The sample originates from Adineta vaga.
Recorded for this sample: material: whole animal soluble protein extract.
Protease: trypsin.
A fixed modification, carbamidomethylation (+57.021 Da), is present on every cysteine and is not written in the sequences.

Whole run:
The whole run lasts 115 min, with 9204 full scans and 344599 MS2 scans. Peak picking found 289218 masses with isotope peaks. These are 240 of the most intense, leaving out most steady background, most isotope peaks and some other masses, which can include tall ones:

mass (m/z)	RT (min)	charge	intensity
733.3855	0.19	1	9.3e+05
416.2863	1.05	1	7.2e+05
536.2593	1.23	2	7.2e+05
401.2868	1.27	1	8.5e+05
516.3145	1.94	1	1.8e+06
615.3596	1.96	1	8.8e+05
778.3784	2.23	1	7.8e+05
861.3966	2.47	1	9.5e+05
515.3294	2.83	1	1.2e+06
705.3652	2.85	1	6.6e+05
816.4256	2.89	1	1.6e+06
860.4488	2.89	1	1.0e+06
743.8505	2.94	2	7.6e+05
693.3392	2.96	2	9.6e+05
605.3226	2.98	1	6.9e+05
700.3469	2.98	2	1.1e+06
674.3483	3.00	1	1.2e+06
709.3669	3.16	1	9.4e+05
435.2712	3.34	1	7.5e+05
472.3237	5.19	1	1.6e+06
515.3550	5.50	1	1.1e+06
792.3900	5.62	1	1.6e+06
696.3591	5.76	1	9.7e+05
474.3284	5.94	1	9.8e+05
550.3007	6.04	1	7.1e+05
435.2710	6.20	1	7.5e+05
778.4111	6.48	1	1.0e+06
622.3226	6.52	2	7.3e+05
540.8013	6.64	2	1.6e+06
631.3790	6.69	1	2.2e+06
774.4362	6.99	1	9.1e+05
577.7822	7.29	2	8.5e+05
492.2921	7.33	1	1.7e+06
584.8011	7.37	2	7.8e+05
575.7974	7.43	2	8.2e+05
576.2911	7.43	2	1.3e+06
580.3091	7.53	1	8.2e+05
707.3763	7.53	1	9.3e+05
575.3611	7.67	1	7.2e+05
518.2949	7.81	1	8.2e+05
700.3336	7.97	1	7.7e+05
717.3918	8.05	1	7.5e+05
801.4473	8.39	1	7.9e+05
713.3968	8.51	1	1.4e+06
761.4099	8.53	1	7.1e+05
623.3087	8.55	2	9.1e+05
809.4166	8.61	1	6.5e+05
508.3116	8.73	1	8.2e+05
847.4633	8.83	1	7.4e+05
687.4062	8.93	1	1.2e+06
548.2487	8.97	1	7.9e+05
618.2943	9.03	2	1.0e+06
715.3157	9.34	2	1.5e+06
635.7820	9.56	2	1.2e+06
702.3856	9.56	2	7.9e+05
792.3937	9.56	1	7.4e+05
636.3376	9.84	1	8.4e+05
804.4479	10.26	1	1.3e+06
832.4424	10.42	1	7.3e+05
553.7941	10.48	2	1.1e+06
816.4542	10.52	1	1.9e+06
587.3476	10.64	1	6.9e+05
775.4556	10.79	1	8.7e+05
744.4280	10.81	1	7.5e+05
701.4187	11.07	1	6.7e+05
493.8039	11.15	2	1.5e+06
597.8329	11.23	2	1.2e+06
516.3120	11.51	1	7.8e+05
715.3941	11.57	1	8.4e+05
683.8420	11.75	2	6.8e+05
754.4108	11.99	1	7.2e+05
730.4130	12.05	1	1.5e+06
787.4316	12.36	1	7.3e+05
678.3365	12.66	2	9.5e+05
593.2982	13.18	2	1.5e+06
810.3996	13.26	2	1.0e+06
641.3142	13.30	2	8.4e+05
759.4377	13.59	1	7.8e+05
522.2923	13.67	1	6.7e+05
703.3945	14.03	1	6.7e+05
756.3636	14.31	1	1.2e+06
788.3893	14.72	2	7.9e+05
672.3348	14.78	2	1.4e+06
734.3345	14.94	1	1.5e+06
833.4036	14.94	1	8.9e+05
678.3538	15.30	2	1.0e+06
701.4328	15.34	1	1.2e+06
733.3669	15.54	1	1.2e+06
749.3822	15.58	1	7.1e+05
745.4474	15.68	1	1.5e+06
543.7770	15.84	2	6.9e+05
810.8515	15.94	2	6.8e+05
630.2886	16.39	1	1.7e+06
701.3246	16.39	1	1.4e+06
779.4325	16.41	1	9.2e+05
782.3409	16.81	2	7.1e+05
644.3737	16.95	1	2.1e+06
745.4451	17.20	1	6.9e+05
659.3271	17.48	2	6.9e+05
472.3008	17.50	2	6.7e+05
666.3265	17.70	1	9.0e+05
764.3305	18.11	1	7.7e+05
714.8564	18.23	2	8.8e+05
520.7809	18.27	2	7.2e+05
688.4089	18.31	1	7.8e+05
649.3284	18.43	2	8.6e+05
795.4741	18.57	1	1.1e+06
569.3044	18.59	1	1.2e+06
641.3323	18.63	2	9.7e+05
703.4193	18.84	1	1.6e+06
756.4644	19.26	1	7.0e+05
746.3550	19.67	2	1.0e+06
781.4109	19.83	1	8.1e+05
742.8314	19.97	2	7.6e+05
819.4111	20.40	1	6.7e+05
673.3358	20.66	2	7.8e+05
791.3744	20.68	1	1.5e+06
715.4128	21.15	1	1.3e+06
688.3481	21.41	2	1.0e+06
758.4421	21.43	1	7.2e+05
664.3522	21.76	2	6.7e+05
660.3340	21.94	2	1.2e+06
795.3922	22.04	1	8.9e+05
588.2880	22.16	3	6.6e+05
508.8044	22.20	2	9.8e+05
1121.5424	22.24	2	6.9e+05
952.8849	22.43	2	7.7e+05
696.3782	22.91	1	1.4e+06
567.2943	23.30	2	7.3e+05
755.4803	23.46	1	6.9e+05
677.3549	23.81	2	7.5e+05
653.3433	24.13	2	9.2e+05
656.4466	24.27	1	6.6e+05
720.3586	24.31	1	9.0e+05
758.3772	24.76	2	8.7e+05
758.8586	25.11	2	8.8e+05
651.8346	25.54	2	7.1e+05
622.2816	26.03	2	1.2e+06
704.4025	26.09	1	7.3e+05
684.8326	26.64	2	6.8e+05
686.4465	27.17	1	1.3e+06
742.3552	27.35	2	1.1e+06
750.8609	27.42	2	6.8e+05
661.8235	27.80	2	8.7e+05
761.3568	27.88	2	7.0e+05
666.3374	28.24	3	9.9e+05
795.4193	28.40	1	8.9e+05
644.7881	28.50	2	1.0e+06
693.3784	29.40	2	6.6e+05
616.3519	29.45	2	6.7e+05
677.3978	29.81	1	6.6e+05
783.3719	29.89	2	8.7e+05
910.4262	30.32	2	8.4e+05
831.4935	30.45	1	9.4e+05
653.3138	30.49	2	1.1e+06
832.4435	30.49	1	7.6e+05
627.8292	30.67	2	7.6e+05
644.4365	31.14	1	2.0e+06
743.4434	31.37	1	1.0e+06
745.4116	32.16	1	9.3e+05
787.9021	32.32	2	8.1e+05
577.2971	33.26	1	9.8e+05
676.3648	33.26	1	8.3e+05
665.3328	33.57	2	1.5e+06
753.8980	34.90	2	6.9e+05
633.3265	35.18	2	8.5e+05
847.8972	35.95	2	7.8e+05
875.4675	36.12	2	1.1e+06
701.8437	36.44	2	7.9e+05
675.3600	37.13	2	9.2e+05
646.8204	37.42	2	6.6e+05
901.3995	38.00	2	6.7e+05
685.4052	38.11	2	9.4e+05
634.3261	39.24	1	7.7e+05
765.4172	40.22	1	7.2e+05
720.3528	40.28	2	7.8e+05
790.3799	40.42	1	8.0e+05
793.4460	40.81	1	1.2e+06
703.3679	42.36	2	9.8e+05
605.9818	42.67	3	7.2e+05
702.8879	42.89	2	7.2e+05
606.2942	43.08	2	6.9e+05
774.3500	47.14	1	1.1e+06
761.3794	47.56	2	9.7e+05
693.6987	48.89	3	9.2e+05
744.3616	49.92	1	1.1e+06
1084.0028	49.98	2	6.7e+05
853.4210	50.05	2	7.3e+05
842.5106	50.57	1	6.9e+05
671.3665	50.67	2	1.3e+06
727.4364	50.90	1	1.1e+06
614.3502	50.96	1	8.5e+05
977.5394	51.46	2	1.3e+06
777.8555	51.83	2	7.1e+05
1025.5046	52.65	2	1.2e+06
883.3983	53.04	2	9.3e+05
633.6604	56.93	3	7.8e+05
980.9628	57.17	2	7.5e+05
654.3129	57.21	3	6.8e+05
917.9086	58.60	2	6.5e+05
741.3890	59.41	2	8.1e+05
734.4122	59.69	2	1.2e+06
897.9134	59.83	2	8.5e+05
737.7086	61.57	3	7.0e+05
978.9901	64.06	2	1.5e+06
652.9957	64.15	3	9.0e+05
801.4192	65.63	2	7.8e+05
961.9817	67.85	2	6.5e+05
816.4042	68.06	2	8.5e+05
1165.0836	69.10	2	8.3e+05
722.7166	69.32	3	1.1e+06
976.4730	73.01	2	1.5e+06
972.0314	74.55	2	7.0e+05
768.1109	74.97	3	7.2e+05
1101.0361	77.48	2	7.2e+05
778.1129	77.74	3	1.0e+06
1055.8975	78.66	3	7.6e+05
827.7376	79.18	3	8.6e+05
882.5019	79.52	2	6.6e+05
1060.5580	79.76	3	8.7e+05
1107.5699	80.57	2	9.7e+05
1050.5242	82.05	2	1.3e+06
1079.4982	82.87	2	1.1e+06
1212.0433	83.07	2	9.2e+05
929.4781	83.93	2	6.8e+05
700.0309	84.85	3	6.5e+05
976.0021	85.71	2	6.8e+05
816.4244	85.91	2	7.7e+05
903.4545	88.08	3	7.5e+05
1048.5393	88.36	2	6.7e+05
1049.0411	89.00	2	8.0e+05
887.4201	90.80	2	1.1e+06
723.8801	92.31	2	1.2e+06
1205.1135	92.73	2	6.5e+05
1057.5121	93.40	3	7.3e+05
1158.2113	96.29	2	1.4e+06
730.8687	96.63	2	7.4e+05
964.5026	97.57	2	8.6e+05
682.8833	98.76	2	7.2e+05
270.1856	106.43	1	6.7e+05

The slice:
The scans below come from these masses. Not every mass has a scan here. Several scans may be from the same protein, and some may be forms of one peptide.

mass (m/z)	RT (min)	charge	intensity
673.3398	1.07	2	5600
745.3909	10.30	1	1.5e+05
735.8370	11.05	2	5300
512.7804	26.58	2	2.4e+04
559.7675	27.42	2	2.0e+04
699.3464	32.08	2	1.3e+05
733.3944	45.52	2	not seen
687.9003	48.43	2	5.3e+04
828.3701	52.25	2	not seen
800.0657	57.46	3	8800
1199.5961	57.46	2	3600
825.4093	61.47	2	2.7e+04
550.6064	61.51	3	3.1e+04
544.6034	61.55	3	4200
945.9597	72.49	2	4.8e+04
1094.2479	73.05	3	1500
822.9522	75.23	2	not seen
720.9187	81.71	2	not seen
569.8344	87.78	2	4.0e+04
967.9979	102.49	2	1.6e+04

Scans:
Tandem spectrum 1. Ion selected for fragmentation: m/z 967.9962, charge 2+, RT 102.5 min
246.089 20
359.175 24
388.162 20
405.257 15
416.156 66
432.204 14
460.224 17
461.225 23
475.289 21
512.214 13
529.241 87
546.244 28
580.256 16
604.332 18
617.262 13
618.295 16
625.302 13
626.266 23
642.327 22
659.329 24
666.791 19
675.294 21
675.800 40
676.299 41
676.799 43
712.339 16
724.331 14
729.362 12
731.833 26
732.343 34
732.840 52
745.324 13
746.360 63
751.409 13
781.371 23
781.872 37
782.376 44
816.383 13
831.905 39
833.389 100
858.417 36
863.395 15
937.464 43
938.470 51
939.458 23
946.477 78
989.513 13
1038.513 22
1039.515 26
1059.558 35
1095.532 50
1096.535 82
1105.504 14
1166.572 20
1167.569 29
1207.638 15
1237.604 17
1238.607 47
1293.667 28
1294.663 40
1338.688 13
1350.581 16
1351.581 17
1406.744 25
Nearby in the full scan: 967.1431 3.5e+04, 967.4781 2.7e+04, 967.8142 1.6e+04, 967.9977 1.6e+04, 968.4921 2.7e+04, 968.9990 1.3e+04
Assignments: 388.162 -> a_3, 416.156 -> b_3, 432.204 -> y_3, 512.214 -> b_4-NH3, 529.241 -> b_4, 546.244 -> y_4, 625.302 -> b_5-NH3, 642.327 -> b_5, 659.329 -> y_5, 712.339 -> b_6-NH3, 729.362 -> b_6, 746.360 -> y_6, 751.409 -> y_13-H2O++, 833.389 -> y_7, 858.417 -> b_7-H2O, 946.477 -> y_8, 989.513 -> b_8, 1059.558 -> y_9, 1293.667 -> y_11, 1294.663 -> y_11 isotope, 1406.744 -> y_12
ID: NDWIISFLLSSINCPR, probability 99%
Likely also present: NMITGTSQADCAVLVVAAGTGEFEAGISK, 3+, precursor 966.48. Ions: 246.089 -> b_2, 359.175 -> b_3, 460.224 -> b_4, 475.289 -> y_5, 604.332 -> y_6, 618.295 -> b_6, 937.464 -> y_9, 1038.513 -> y_10, 1095.532 -> y_11, 1166.572 -> y_12, 1237.604 -> y_13

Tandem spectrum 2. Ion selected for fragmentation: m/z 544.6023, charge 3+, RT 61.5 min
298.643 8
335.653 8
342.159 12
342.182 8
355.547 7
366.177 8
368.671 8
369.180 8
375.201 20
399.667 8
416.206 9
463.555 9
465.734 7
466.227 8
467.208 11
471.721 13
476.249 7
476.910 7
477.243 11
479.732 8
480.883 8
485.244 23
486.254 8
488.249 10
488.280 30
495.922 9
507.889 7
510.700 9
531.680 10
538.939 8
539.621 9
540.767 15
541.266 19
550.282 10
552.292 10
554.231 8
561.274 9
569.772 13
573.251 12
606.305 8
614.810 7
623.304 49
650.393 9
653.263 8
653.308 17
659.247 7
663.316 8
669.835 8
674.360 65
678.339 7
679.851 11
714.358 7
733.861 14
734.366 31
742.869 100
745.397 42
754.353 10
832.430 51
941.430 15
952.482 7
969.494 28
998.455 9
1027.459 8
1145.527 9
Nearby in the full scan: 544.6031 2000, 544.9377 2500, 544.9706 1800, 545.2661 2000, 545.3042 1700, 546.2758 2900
Assignments: 375.201 -> y_3, 476.249 -> y_8-H2O++, 479.732 -> b_9++, 485.244 -> y_8++, 488.280 -> y_4, 538.939 -> prec-NH3+++, 540.767 -> y_9-H2O++, 541.266 -> y_9-NH3++, 623.304 -> y_10++, 663.316 -> b_6, 674.360 -> y_5, 679.851 -> y_11++, 714.358 -> y_12++, 733.861 -> y_13-H2O++, 734.366 -> y_13-NH3++, 742.869 -> y_13++, 745.397 -> y_6, 832.430 -> y_7, 952.482 -> y_8-NH3, 969.494 -> y_8
ID: FGS[Dehydrated]IFEHSAWIAER, probability 85%; else other, probability 15%

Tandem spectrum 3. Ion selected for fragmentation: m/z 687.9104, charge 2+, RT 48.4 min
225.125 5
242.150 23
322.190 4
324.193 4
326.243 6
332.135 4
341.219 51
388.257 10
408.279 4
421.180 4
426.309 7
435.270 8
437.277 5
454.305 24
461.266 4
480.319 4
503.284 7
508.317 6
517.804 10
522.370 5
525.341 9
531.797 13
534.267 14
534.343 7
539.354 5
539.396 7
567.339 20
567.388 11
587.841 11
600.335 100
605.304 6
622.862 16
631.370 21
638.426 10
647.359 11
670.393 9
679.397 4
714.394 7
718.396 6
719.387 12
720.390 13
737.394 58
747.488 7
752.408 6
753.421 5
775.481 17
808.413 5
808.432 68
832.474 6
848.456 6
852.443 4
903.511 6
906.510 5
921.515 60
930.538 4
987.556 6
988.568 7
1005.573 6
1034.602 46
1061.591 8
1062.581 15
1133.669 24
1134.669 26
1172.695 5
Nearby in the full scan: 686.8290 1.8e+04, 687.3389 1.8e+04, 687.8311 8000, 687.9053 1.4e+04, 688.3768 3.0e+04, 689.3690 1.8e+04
Assignments: 225.125 -> b_2-NH3, 242.150 -> b_2, 322.190 -> internal-LAH, 324.193 -> b_3-NH3, 326.243 -> internal-VLL, 341.219 -> b_3, 388.257 -> y_4, 421.180 -> internal-AHPD, 426.309 -> a_4, 435.270 -> internal-LLAH, 437.277 -> b_4-NH3, 454.305 -> b_4, 461.266 -> y_9++, 503.284 -> y_5, 517.804 -> y_10++, 539.396 -> a_5, 567.339 -> y_11++, 567.388 -> b_5, 600.335 -> y_6, 631.370 -> y_12++, 638.426 -> b_6, 679.397 -> prec-NH3++, 719.387 -> y_7-H2O, 737.394 -> y_7, 747.488 -> a_7, 775.481 -> b_7, 808.432 -> y_8, 903.511 -> y_9-H2O, 921.515 -> y_9, 987.556 -> b_9, 988.568 -> b_9 isotope, 1034.602 -> y_10, 1133.669 -> y_11, 1134.669 -> y_11 isotope
ID: LQVLLAHPDLAGK, probability 99%

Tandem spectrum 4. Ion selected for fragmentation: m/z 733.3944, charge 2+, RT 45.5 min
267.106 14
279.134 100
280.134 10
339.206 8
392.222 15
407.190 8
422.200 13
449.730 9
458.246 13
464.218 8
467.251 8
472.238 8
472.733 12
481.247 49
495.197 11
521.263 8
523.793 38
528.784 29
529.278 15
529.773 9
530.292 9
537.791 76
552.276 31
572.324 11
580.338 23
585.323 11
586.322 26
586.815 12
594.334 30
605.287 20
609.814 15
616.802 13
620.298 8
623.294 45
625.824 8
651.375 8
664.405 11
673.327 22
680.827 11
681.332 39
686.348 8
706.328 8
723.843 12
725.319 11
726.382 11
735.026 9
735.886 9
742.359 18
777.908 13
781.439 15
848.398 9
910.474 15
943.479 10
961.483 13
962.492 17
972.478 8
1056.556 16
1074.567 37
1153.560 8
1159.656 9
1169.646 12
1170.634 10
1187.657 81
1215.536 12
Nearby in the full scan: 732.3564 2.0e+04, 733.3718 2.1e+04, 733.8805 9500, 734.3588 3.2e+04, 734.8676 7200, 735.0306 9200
Assignments: 267.106 -> b_2, 279.134 -> y_2, 339.206 -> internal-PQL, 392.222 -> y_3, 472.238 -> b_8-H2O++, 472.733 -> b_8-NH3++, 481.247 -> b_8++, 495.197 -> b_4, 528.784 -> b_9-H2O++, 529.278 -> b_9-NH3++, 537.791 -> b_9++, 585.323 -> b_10-H2O++, 594.334 -> b_10++, 605.287 -> b_5-H2O, 623.294 -> b_5, 848.398 -> b_7, 943.479 -> b_8-H2O, 961.483 -> b_8, 1056.556 -> b_9-H2O, 1074.567 -> b_9, 1159.656 -> a_10, 1169.646 -> b_10-H2O, 1170.634 -> b_10-NH3, 1187.657 -> b_10
ID: EHNNKPQLIIPY, probability 99%

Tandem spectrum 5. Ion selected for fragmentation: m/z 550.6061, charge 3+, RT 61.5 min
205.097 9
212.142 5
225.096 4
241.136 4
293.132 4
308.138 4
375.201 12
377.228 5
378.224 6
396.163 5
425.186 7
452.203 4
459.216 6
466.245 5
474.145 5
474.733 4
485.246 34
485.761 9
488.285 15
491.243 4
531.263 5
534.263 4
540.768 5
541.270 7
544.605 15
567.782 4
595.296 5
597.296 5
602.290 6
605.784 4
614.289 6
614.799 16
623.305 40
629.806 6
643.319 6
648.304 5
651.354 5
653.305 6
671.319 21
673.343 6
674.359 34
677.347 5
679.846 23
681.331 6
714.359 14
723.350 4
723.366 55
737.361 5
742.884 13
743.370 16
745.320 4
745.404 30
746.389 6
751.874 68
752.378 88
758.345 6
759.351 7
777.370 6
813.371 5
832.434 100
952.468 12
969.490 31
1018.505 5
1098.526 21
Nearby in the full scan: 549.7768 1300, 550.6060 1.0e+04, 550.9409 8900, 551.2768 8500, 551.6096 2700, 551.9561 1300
Against scan 2, the neutral mass is about 18.01 Da heavier. Shared peaks include that scan's y_4, y_5, y_6, y_7, y_8, y_8++, y_10++ and y_11++. Shifted by that mass, divided by the ion's charge: scan 2's b_6 to 681.331, y_12++ to 723.366, y_13++ to 751.874.
Assignments: 205.097 -> b_2, 375.201 -> y_3, 485.246 -> y_8++, 488.285 -> y_4, 534.263 -> b_5-H2O, 540.768 -> y_9-H2O++, 544.605 -> prec-H2O+++, 614.289 -> y_10-H2O++, 614.799 -> y_10-NH3++, 623.305 -> y_10++, 674.359 -> y_5, 679.846 -> y_11++, 681.331 -> b_6, 714.359 -> y_12-H2O++, 723.366 -> y_12++, 743.370 -> y_13-NH3++, 745.404 -> y_6, 751.874 -> y_13++, 752.378 -> y_13++ isotope, 832.434 -> y_7, 952.468 -> y_8-NH3, 969.490 -> y_8, 1098.526 -> y_9
ID: FGSIFEHSAWIAER, probability 99%

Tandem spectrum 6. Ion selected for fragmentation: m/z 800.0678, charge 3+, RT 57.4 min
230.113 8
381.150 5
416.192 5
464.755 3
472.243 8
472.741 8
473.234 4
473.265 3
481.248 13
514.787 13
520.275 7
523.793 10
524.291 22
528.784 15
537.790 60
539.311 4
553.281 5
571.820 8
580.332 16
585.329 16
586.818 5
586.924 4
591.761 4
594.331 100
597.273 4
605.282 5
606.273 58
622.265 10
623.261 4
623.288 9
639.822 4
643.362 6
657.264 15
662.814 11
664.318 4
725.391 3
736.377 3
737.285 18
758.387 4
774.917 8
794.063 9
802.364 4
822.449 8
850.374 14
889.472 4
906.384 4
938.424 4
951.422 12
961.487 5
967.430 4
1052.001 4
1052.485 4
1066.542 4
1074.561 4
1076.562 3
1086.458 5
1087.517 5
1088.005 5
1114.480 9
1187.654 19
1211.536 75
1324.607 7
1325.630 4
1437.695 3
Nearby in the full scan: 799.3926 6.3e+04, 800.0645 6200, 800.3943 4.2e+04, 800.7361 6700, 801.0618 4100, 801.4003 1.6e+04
Relative to scan 4, the neutral mass is about 932.41 Da heavier. The peaks in common include scan 4's b_5, b_8, b_8++, b_9, b_9++, b_10 and b_10++. Moved by the same mass: that scan's y_2 to 1211.536 (y_10 here), y_3 to 1324.607 (y_11 here).
Assignments: 381.150 -> b_3, 416.192 -> b_7-NH3++, 472.243 -> b_8-H2O++, 472.741 -> b_8-NH3++, 481.248 -> b_8++, 528.784 -> b_9-H2O++, 537.790 -> b_9++, 585.329 -> b_10-H2O++, 594.331 -> b_10++, 597.273 -> y_10-H2O++, 605.282 -> b_5-H2O, 606.273 -> y_10++, 622.265 -> y_5, 623.288 -> b_5, 662.814 -> y_11++, 737.285 -> y_6, 774.917 -> b_13++, 794.063 -> prec-H2O+++, 822.449 -> b_14-H2O++, 850.374 -> y_7, 951.422 -> y_8, 961.487 -> b_8, 1066.542 -> y_18++, 1074.561 -> b_9, 1114.480 -> y_9, 1187.654 -> b_10, 1211.536 -> y_10, 1324.607 -> y_11, 1437.695 -> y_12
ID: EHNNKPQLIIPYTLDANDM[Oxidation]R, probability 99%

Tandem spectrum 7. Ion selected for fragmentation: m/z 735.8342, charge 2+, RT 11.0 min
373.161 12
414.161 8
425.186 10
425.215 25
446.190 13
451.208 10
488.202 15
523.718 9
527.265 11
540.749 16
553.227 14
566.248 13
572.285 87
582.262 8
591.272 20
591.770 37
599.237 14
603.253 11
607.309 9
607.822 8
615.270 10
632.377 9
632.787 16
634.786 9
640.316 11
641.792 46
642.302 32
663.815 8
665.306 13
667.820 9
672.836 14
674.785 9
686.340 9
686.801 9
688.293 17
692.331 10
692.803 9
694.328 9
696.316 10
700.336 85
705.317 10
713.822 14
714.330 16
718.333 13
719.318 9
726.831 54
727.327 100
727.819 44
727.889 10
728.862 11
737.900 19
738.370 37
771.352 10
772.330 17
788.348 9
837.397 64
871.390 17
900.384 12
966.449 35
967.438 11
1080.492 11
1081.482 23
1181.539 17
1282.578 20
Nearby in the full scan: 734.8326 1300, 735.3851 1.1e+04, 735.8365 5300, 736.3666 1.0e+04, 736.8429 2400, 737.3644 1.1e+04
Assignments: 425.215 -> y_3, 446.190 -> internal-TTNE, 488.202 -> b_5-NH3, 540.749 -> y_8++, 572.285 -> y_4, 582.262 -> y_9-H2O++, 591.272 -> y_9++, 632.787 -> y_10-H2O++, 641.792 -> y_10++, 692.331 -> y_11++, 700.336 -> y_5, 726.831 -> prec-H2O++, 727.327 -> prec-NH3++, 837.397 -> y_6, 966.449 -> y_7, 1080.492 -> y_8, 1181.539 -> y_9, 1282.578 -> y_10
ID: STTTNEHQFYSR, probability 99%

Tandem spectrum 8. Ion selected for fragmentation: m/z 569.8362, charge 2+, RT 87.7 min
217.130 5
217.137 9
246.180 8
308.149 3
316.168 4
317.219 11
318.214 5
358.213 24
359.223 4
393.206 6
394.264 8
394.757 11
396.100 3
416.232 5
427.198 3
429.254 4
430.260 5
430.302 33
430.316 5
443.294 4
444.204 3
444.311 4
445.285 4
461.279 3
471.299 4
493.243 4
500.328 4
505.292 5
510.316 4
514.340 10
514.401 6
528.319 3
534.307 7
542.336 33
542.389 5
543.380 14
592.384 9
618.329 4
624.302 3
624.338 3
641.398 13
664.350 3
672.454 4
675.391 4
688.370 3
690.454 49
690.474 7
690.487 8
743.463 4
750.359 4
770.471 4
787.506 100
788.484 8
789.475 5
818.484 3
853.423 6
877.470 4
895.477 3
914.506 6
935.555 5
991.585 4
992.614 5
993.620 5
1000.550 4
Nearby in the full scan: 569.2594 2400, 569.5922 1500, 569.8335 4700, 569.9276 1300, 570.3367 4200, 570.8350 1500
Assignments: 246.180 -> y_2, 317.219 -> y_3, 358.213 -> internal-PFI, 394.264 -> y_7++, 430.302 -> y_4, 471.299 -> internal-PFII, 542.336 -> internal-PFIIA, 543.380 -> y_5, 641.398 -> internal-PFIIAV, 690.454 -> y_6, 770.471 -> y_7-NH3, 787.506 -> y_7, 991.585 -> y_9
ID: FGFPFIIAVK, probability 99%

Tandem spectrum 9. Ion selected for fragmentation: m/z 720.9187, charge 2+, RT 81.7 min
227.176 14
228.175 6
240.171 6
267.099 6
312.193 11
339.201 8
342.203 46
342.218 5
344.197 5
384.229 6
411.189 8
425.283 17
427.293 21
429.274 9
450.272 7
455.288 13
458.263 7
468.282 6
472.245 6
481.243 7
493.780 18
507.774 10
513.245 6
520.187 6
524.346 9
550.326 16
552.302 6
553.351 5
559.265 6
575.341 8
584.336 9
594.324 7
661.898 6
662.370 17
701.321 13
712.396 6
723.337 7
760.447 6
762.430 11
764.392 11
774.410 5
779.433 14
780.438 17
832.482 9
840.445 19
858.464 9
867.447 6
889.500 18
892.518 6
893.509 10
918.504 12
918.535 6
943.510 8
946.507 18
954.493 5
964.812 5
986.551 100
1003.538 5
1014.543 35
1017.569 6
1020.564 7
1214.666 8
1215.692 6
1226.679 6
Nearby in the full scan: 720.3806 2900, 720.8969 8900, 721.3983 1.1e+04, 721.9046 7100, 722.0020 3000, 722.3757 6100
Assignments: 227.176 -> b_2, 342.203 -> b_3, 427.293 -> a_4, 455.288 -> b_4, 493.780 -> y_10++, 550.326 -> y_11++, 575.341 -> y_5, 662.370 -> y_6, 832.482 -> y_8, 889.500 -> y_9, 986.551 -> y_10, 1214.666 -> y_12
ID: IIDLPGIGSSILDK, probability 90%; else LIDLPGIGSSILDK, probability 10%
The I/L forms fit the peaks equally well.

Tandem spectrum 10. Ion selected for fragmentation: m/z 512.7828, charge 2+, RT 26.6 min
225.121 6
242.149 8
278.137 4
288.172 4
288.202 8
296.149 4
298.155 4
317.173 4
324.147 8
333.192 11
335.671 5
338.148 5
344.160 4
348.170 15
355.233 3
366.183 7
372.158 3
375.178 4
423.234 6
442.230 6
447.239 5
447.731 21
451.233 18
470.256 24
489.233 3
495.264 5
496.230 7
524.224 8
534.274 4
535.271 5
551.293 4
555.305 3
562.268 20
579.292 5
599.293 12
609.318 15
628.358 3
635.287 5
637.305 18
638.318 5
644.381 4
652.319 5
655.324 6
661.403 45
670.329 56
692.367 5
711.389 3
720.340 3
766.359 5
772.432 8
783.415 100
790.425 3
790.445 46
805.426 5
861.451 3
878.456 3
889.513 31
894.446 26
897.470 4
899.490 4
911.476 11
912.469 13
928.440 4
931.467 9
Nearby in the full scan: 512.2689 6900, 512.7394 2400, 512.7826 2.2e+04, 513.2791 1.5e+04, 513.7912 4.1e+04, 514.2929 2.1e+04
Assignments: 225.121 -> b_2-NH3, 242.149 -> b_2, 296.149 -> internal-HW-CO, 324.147 -> internal-HW, 333.192 -> y_2, 335.671 -> y_5++, 338.148 -> internal-AEH, 355.233 -> b_3, 442.230 -> internal-QIAE, 447.239 -> y_7-H2O++, 447.731 -> y_7-NH3++, 451.233 -> internal-IAEH, 470.256 -> y_3, 524.224 -> internal-AEHW, 555.305 -> b_5, 599.293 -> y_4, 652.319 -> y_5-H2O, 670.329 -> y_5, 692.367 -> b_6, 783.415 -> y_6, 878.456 -> b_7, 894.446 -> y_7-NH3, 911.476 -> y_7
ID: LQIAEHWK, probability 99%

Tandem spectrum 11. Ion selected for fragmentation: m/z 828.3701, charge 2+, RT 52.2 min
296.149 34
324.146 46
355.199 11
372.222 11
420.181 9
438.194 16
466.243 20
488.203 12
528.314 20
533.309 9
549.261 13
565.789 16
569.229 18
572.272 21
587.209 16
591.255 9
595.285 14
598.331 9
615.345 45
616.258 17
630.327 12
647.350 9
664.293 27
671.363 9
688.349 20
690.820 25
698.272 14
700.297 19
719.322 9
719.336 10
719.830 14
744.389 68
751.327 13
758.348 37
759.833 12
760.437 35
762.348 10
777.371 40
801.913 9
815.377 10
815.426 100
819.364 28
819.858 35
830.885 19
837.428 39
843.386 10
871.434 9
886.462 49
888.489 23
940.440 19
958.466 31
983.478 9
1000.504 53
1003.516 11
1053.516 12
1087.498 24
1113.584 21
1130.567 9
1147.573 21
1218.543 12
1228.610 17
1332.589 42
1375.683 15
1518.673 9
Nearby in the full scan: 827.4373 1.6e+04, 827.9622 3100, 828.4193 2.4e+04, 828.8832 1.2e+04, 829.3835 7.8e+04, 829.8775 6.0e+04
Assignments: 296.149 -> a_2, 324.146 -> b_2, 420.181 -> b_3-H2O, 438.194 -> b_3, 466.243 -> y_4, 569.229 -> b_4, 595.285 -> y_5, 698.272 -> b_5, 751.327 -> y_12-NH3++, 758.348 -> y_6, 759.833 -> y_12++, 819.364 -> prec-H2O++, 819.858 -> prec-NH3++, 871.434 -> y_7, 958.466 -> y_8, 1087.498 -> y_9, 1218.543 -> y_10, 1332.589 -> y_11, 1518.673 -> y_12
ID: HWNMESIYEYGAR, probability 99%

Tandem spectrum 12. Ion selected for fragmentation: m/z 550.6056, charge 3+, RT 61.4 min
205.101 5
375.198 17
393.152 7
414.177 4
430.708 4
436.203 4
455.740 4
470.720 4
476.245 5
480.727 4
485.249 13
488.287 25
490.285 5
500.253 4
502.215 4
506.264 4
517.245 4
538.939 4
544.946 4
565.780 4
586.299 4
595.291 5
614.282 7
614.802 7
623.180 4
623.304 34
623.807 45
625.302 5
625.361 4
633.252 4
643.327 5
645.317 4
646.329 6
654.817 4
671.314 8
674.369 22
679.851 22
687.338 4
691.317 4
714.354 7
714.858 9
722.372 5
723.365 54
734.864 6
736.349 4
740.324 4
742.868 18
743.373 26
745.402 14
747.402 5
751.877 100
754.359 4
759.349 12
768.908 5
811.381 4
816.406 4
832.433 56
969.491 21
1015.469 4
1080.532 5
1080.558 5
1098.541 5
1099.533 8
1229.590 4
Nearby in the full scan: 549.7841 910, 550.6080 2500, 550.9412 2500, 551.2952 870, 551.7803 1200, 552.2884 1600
Same precursor as scan 5 and at about the same time. The peaks in common include that scan's y_7, y_8, y_8++, y_9, y_10++, y_11++, y_12++ and y_13++.
Assignments: 375.198 -> y_3, 414.177 -> internal-FEH, 476.245 -> y_8-H2O++, 485.249 -> y_8++, 488.287 -> y_4, 500.253 -> internal-WIAE, 614.802 -> y_10-NH3++, 623.304 -> y_10++, 623.807 -> y_10++ isotope, 674.369 -> y_5, 679.851 -> y_11++, 714.354 -> y_12-H2O++, 714.858 -> y_12-NH3++, 723.365 -> y_12++, 742.868 -> y_13-H2O++, 743.373 -> y_13-NH3++, 745.402 -> y_6, 751.877 -> y_13++, 832.433 -> y_7, 969.491 -> y_8, 1080.532 -> y_9-H2O, 1098.541 -> y_9
ID: FGSIFEHSAWIAER, probability 99%

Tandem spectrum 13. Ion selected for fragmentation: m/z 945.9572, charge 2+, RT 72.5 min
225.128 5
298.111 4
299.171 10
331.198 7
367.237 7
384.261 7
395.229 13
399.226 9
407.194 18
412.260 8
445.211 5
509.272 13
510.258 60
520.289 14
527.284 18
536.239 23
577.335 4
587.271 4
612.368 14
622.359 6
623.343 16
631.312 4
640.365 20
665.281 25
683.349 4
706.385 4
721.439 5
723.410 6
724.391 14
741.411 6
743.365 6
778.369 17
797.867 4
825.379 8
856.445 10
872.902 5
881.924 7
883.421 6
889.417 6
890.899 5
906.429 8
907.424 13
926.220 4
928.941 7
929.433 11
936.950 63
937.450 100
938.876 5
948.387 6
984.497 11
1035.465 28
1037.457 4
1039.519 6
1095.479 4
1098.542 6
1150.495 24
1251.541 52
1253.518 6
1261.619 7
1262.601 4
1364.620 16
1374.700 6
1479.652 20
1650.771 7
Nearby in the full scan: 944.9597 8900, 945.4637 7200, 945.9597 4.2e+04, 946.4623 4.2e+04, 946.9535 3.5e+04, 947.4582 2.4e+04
Assignments: 299.171 -> b_3, 384.261 -> a_4, 395.229 -> b_4-NH3, 412.260 -> b_4, 612.368 -> a_6, 622.359 -> b_6-H2O, 623.343 -> b_6-NH3, 640.365 -> b_6, 723.410 -> b_7-H2O, 724.391 -> b_7-NH3, 741.411 -> b_7, 936.950 -> prec-H2O++, 937.450 -> prec-NH3++, 1150.495 -> y_9, 1251.541 -> y_10, 1479.652 -> y_12
ID: GLQILDTMGYVDSHWR, probability 20%; else GLQIDLTMGYVDSHWR, probability 10%; else other, probability 70%
The order of two neighbouring residues is in doubt.

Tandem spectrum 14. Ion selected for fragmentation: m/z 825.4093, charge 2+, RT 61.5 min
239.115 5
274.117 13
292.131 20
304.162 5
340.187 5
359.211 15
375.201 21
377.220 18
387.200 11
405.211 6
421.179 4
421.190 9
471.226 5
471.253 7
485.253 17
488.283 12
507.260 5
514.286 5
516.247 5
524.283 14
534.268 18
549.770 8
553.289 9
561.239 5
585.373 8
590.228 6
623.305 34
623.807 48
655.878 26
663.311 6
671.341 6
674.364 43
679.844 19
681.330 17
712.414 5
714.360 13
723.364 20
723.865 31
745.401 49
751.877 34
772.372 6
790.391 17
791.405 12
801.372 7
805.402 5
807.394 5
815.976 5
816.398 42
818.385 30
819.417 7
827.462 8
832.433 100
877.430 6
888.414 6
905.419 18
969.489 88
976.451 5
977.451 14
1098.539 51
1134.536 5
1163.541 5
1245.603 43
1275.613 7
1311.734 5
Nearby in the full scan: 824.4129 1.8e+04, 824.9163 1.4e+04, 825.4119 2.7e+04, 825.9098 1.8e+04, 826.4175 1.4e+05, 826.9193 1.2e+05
The same neutral mass as scan 5, at another charge and at about the same time. Recurring here: scan 5's y_7, y_8, y_8++, y_9, y_10++, y_11++, y_12++ and y_13++.
Assignments: 274.117 -> b_3-H2O, 292.131 -> b_3, 304.162 -> y_2, 375.201 -> y_3, 377.220 -> a_4, 387.200 -> b_4-H2O, 405.211 -> b_4, 471.253 -> y_4-NH3, 485.253 -> y_8++, 488.283 -> y_4, 534.268 -> b_5-H2O, 549.770 -> y_9++, 623.305 -> y_10++, 623.807 -> y_10++ isotope, 663.311 -> b_6-H2O, 671.341 -> y_11-NH3++, 674.364 -> y_5, 679.844 -> y_11++, 681.330 -> b_6, 714.360 -> y_12-H2O++, 723.364 -> y_12++, 723.865 -> y_12++ isotope, 745.401 -> y_6, 751.877 -> y_13++, 790.391 -> a_7, 816.398 -> prec-H2O++, 818.385 -> b_7, 832.433 -> y_7, 905.419 -> b_8, 969.489 -> y_8, 976.451 -> b_9, 1098.539 -> y_9, 1245.603 -> y_10, 1275.613 -> b_11
ID: FGSIFEHSAWIAER, probability 99%

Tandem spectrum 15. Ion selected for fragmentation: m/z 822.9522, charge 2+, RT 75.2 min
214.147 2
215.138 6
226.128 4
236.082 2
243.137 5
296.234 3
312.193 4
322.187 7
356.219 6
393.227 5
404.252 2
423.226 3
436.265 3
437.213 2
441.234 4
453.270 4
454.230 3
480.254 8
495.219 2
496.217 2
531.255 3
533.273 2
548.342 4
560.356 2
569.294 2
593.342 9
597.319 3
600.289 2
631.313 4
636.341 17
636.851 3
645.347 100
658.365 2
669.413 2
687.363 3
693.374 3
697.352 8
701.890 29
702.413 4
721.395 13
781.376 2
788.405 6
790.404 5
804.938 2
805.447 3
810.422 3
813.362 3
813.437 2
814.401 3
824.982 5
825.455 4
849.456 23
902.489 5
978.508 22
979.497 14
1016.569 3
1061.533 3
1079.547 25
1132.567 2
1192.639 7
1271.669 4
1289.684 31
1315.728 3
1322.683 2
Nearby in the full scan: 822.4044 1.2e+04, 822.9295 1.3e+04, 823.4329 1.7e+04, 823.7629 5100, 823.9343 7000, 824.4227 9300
Assignments: 215.138 -> a_2, 243.137 -> b_2, 312.193 -> internal-PLT, 322.187 -> y_2, 356.219 -> b_3, 393.227 -> y_3, 441.234 -> internal-PLTE, 453.270 -> b_4, 480.254 -> y_4, 548.342 -> b_5-H2O, 569.294 -> internal-PLTEQ, 593.342 -> y_5, 636.341 -> y_11-H2O++, 645.347 -> y_11++, 693.374 -> y_12-NH3++, 697.352 -> internal-PLTEQQ, 701.890 -> y_12++, 721.395 -> y_6, 849.456 -> y_7, 978.508 -> y_8, 1061.533 -> y_9-H2O, 1079.547 -> y_9, 1192.639 -> y_10, 1271.669 -> y_11-H2O, 1289.684 -> y_11
ID: EIIPLTEQQLSAFR, probability 50%; else EILPLTEQQLSAFR, probability 50%
The I/L forms fit the peaks equally well.

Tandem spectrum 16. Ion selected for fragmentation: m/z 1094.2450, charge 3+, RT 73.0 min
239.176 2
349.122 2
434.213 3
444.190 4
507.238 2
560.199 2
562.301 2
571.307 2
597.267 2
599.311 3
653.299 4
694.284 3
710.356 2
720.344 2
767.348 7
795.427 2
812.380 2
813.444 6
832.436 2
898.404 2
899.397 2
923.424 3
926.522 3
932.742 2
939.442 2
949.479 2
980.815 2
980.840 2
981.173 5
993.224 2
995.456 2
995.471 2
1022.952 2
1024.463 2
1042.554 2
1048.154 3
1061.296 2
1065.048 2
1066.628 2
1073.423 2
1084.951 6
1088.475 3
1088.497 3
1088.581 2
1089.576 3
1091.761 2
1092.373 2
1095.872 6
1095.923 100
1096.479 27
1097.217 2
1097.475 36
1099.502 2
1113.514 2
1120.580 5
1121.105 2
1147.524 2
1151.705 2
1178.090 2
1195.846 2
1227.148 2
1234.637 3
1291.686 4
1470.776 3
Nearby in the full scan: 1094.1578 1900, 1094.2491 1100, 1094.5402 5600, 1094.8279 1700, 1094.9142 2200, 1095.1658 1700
Assignments: 571.307 -> a_6, 599.311 -> b_6, 795.427 -> b_8-H2O, 813.444 -> b_8, 926.522 -> b_9, 1088.581 -> prec-NH3+++, 1120.580 -> y_21++, 1178.090 -> y_22++, 1234.637 -> y_23++
ID: LLDEGATILDIGGVSTRPGSIAPSEEEELRR, probability 60%; else other, probability 40%

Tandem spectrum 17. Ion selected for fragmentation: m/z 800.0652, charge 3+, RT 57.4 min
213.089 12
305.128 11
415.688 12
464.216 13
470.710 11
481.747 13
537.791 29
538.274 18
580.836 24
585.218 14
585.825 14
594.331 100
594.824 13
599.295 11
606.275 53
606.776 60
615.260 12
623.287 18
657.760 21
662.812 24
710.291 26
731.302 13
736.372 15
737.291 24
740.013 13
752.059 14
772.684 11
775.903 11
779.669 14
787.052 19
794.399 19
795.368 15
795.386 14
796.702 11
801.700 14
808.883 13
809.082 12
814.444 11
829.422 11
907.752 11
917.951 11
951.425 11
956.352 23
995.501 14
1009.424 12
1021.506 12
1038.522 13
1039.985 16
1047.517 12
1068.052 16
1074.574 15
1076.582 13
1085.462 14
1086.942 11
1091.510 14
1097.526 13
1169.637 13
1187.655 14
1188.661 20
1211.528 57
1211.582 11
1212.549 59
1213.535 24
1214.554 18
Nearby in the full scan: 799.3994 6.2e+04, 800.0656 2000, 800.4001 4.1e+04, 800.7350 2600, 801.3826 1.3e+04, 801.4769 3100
The same precursor as scan 6 and at about the same time. Shared peaks include that scan's b_9++, b_10, b_10++, y_6, y_8, y_10, y_10++ and y_11++.
Assignments: 305.128 -> y_2-NH3, 537.791 -> b_9++, 585.825 -> b_10-NH3++, 594.331 -> b_10++, 606.275 -> y_10++, 606.776 -> y_10++ isotope, 623.287 -> b_5, 662.812 -> y_11++, 737.291 -> y_6, 775.903 -> y_13++, 794.399 -> prec-NH3+++, 951.425 -> y_8, 1074.574 -> b_9, 1169.637 -> b_10-H2O, 1187.655 -> b_10, 1188.661 -> b_10 isotope, 1211.528 -> y_10
ID: EHNNKPQLIIPYTLDANDM[Oxidation]R, probability 90%

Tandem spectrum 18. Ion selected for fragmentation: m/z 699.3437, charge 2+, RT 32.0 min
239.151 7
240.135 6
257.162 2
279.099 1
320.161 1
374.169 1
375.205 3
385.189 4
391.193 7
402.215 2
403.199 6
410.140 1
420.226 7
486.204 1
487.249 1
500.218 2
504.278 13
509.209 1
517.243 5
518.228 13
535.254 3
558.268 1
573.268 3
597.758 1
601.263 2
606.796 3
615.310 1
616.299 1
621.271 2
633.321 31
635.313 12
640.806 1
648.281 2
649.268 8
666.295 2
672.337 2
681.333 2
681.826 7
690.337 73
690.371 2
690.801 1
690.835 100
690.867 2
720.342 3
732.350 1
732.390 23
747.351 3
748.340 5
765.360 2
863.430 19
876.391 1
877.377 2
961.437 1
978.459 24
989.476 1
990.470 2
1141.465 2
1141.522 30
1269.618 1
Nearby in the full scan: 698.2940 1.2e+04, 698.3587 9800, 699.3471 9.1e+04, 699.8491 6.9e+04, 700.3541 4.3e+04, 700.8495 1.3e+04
Assignments: 239.151 -> b_2-H2O, 240.135 -> b_2-NH3, 257.162 -> b_2, 279.099 -> internal-YD, 374.169 -> y_3-NH3, 391.193 -> y_3, 402.215 -> b_3-H2O, 403.199 -> b_3-NH3, 410.140 -> internal-YDM, 420.226 -> b_3, 487.249 -> y_4-NH3, 504.278 -> y_4, 509.209 -> internal-YDMV, 517.243 -> b_4-H2O, 518.228 -> b_4-NH3, 535.254 -> b_4, 615.310 -> y_5-H2O, 616.299 -> y_5-NH3, 633.321 -> y_5, 635.313 -> y_10++, 648.281 -> b_5-H2O, 649.268 -> b_5-NH3, 666.295 -> b_5, 690.337 -> prec-H2O++, 690.835 -> prec-NH3++, 732.390 -> y_6, 747.351 -> b_6-H2O, 748.340 -> b_6-NH3, 765.360 -> b_6, 863.430 -> y_7, 876.391 -> b_7-H2O, 877.377 -> b_7-NH3, 961.437 -> y_8-NH3, 978.459 -> y_8, 989.476 -> b_8-H2O, 990.470 -> b_8-NH3, 1141.522 -> y_9, 1269.618 -> y_10
ID: QKYDMVELSER, probability 75%; else other, probability 25%

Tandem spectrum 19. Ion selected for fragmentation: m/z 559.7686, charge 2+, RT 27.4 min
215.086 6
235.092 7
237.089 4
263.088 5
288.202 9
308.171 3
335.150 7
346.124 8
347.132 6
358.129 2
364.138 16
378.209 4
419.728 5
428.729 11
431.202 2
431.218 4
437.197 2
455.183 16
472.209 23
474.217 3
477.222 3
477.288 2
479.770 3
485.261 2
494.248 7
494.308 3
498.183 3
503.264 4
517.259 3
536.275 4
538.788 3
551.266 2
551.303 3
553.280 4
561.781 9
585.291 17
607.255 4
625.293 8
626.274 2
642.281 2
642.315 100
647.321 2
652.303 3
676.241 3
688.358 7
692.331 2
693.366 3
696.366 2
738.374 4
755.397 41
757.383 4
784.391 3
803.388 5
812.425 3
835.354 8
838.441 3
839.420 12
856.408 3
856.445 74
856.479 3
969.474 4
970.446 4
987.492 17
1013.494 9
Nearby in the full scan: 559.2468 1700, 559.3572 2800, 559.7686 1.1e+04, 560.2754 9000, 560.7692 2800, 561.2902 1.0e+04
Assignments: 235.092 -> a_2, 263.088 -> b_2, 308.171 -> internal-GLH, 335.150 -> y_2, 346.124 -> b_3-H2O, 364.138 -> b_3, 378.209 -> y_6++, 419.728 -> y_7-H2O++, 428.729 -> y_7++, 455.183 -> y_3-NH3, 472.209 -> y_3, 477.222 -> b_4, 494.248 -> y_8++, 585.291 -> y_4, 625.293 -> y_5-NH3, 642.315 -> y_5, 647.321 -> b_6, 738.374 -> y_6-NH3, 755.397 -> y_6, 784.391 -> b_7, 838.441 -> y_7-H2O, 839.420 -> y_7-NH3, 856.445 -> y_7, 969.474 -> y_8-H2O, 970.446 -> y_8-NH3, 987.492 -> y_8
ID: MMTIGLHCR, probability 99%

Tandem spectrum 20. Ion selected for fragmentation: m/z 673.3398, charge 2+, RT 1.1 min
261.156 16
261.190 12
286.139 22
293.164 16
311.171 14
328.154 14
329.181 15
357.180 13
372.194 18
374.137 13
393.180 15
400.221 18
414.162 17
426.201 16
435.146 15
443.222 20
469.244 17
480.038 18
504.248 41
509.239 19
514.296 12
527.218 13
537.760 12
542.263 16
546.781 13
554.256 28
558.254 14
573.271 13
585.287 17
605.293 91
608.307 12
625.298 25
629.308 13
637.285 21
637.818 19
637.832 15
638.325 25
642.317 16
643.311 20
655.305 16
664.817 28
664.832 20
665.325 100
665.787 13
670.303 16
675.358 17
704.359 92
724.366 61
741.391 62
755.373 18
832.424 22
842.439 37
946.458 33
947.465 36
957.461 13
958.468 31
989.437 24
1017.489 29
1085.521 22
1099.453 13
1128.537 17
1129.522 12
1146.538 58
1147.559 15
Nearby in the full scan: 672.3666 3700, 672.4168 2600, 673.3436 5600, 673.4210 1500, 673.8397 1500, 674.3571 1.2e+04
Assignments: 261.156 -> y_2, 311.171 -> b_3-H2O, 329.181 -> b_3, 372.194 -> y_3-NH3, 400.221 -> b_4, 443.222 -> internal-KEAN, 504.248 -> y_4, 605.293 -> y_5, 625.298 -> b_6-NH3, 629.308 -> y_11-NH3++, 637.818 -> y_11++, 638.325 -> y_11++ isotope, 642.317 -> b_6, 664.832 -> prec-NH3++, 704.359 -> y_6, 724.366 -> b_7-NH3, 741.391 -> b_7, 832.424 -> y_7, 842.439 -> b_8, 946.458 -> y_8, 947.465 -> y_8 isotope, 957.461 -> b_9, 1017.489 -> y_9, 1085.521 -> b_10, 1128.537 -> y_10-H2O, 1129.522 -> y_10-NH3, 1146.538 -> y_10
ID: AKEANQVTDQNK, probability 99%

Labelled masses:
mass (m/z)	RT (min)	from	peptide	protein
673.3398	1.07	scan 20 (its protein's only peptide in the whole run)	AKEANQVTDQNK	Mitochondrial fission 1 protein (A0A814VXV5) (rests on one peptide)
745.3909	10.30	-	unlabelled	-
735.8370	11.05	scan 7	STTTNEHQFYSR	DNA repair protein REV1 (A0A813P6Q2)
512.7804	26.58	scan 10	LQIAEHWK	Parahox neighbor (A0A814F4W3)
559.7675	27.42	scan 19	MMTIGLHCR	Parahox neighbor (A0A814F4W3)
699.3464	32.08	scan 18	QKYDMVELSER (uncertain)	-
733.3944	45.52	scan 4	EHNNKPQLIIPY	Parahox neighbor (A0A814F4W3)
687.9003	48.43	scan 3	LQVLLAHPDLAGK	Parahox neighbor (A0A814F4W3)
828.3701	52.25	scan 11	HWNMESIYEYGAR	Parahox neighbor (A0A814F4W3)
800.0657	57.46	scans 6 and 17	EHNNKPQLIIPYTLDANDM[Oxidation]R	Parahox neighbor (A0A814F4W3)
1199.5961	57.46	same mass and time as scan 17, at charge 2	EHNNKPQLIIPYTLDANDM[Oxidation]R	Parahox neighbor (A0A814F4W3)
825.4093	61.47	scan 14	FGSIFEHSAWIAER	Parahox neighbor (A0A814F4W3)
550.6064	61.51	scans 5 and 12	FGSIFEHSAWIAER	Parahox neighbor (A0A814F4W3)
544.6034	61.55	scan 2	FGS[Dehydrated]IFEHSAWIAER	Parahox neighbor (A0A814F4W3)
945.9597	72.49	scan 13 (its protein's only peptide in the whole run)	GLQILDTMGYVDSHWR (only a guess)	Tetratricopeptide repeat protein (A0A815IW92), if the peptide is right (rests on one peptide)
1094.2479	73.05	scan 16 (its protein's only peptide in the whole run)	LLDEGATILDIGGVSTRPGSIAPSEEEELRR (uncertain)	Pterin-binding domain-containing protein (A0A816AY64), if the peptide is right (rests on one peptide)
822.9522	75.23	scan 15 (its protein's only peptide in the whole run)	EIIPLTEQQLSAFR (I or L uncertain)	MED19 (rests on one peptide)
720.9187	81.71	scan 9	IIDLPGIGSSILDK	DNA repair protein REV1 (A0A813P6Q2)
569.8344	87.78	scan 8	FGFPFIIAVK	Parahox neighbor (A0A814F4W3)
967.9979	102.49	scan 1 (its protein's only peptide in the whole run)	NDWIISFLLSSINCPR	Staphylococcal nuclease domain-containing protein (A0A814LHV1) (rests on one peptide)

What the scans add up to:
- Scans 2, 3, 4, 5, 6, 8, 10, 11, 12, 14, 17 and 19: 8 peptides of Parahox neighbor (XAT740_LOCUS12182, A0A814F4W3, Adineta ricciae). These scans cover residues 67-79, 197-216, 251-259, 289-296, 320-333, 366-378 and 420-429 of its 473 residues.
- Scans 7 and 9: 2 peptides of DNA repair protein REV1 (OKA104_LOCUS29665, A0A813P6Q2, Adineta steineri). These scans cover residues 308-319 and 465-478 of its 982 residues.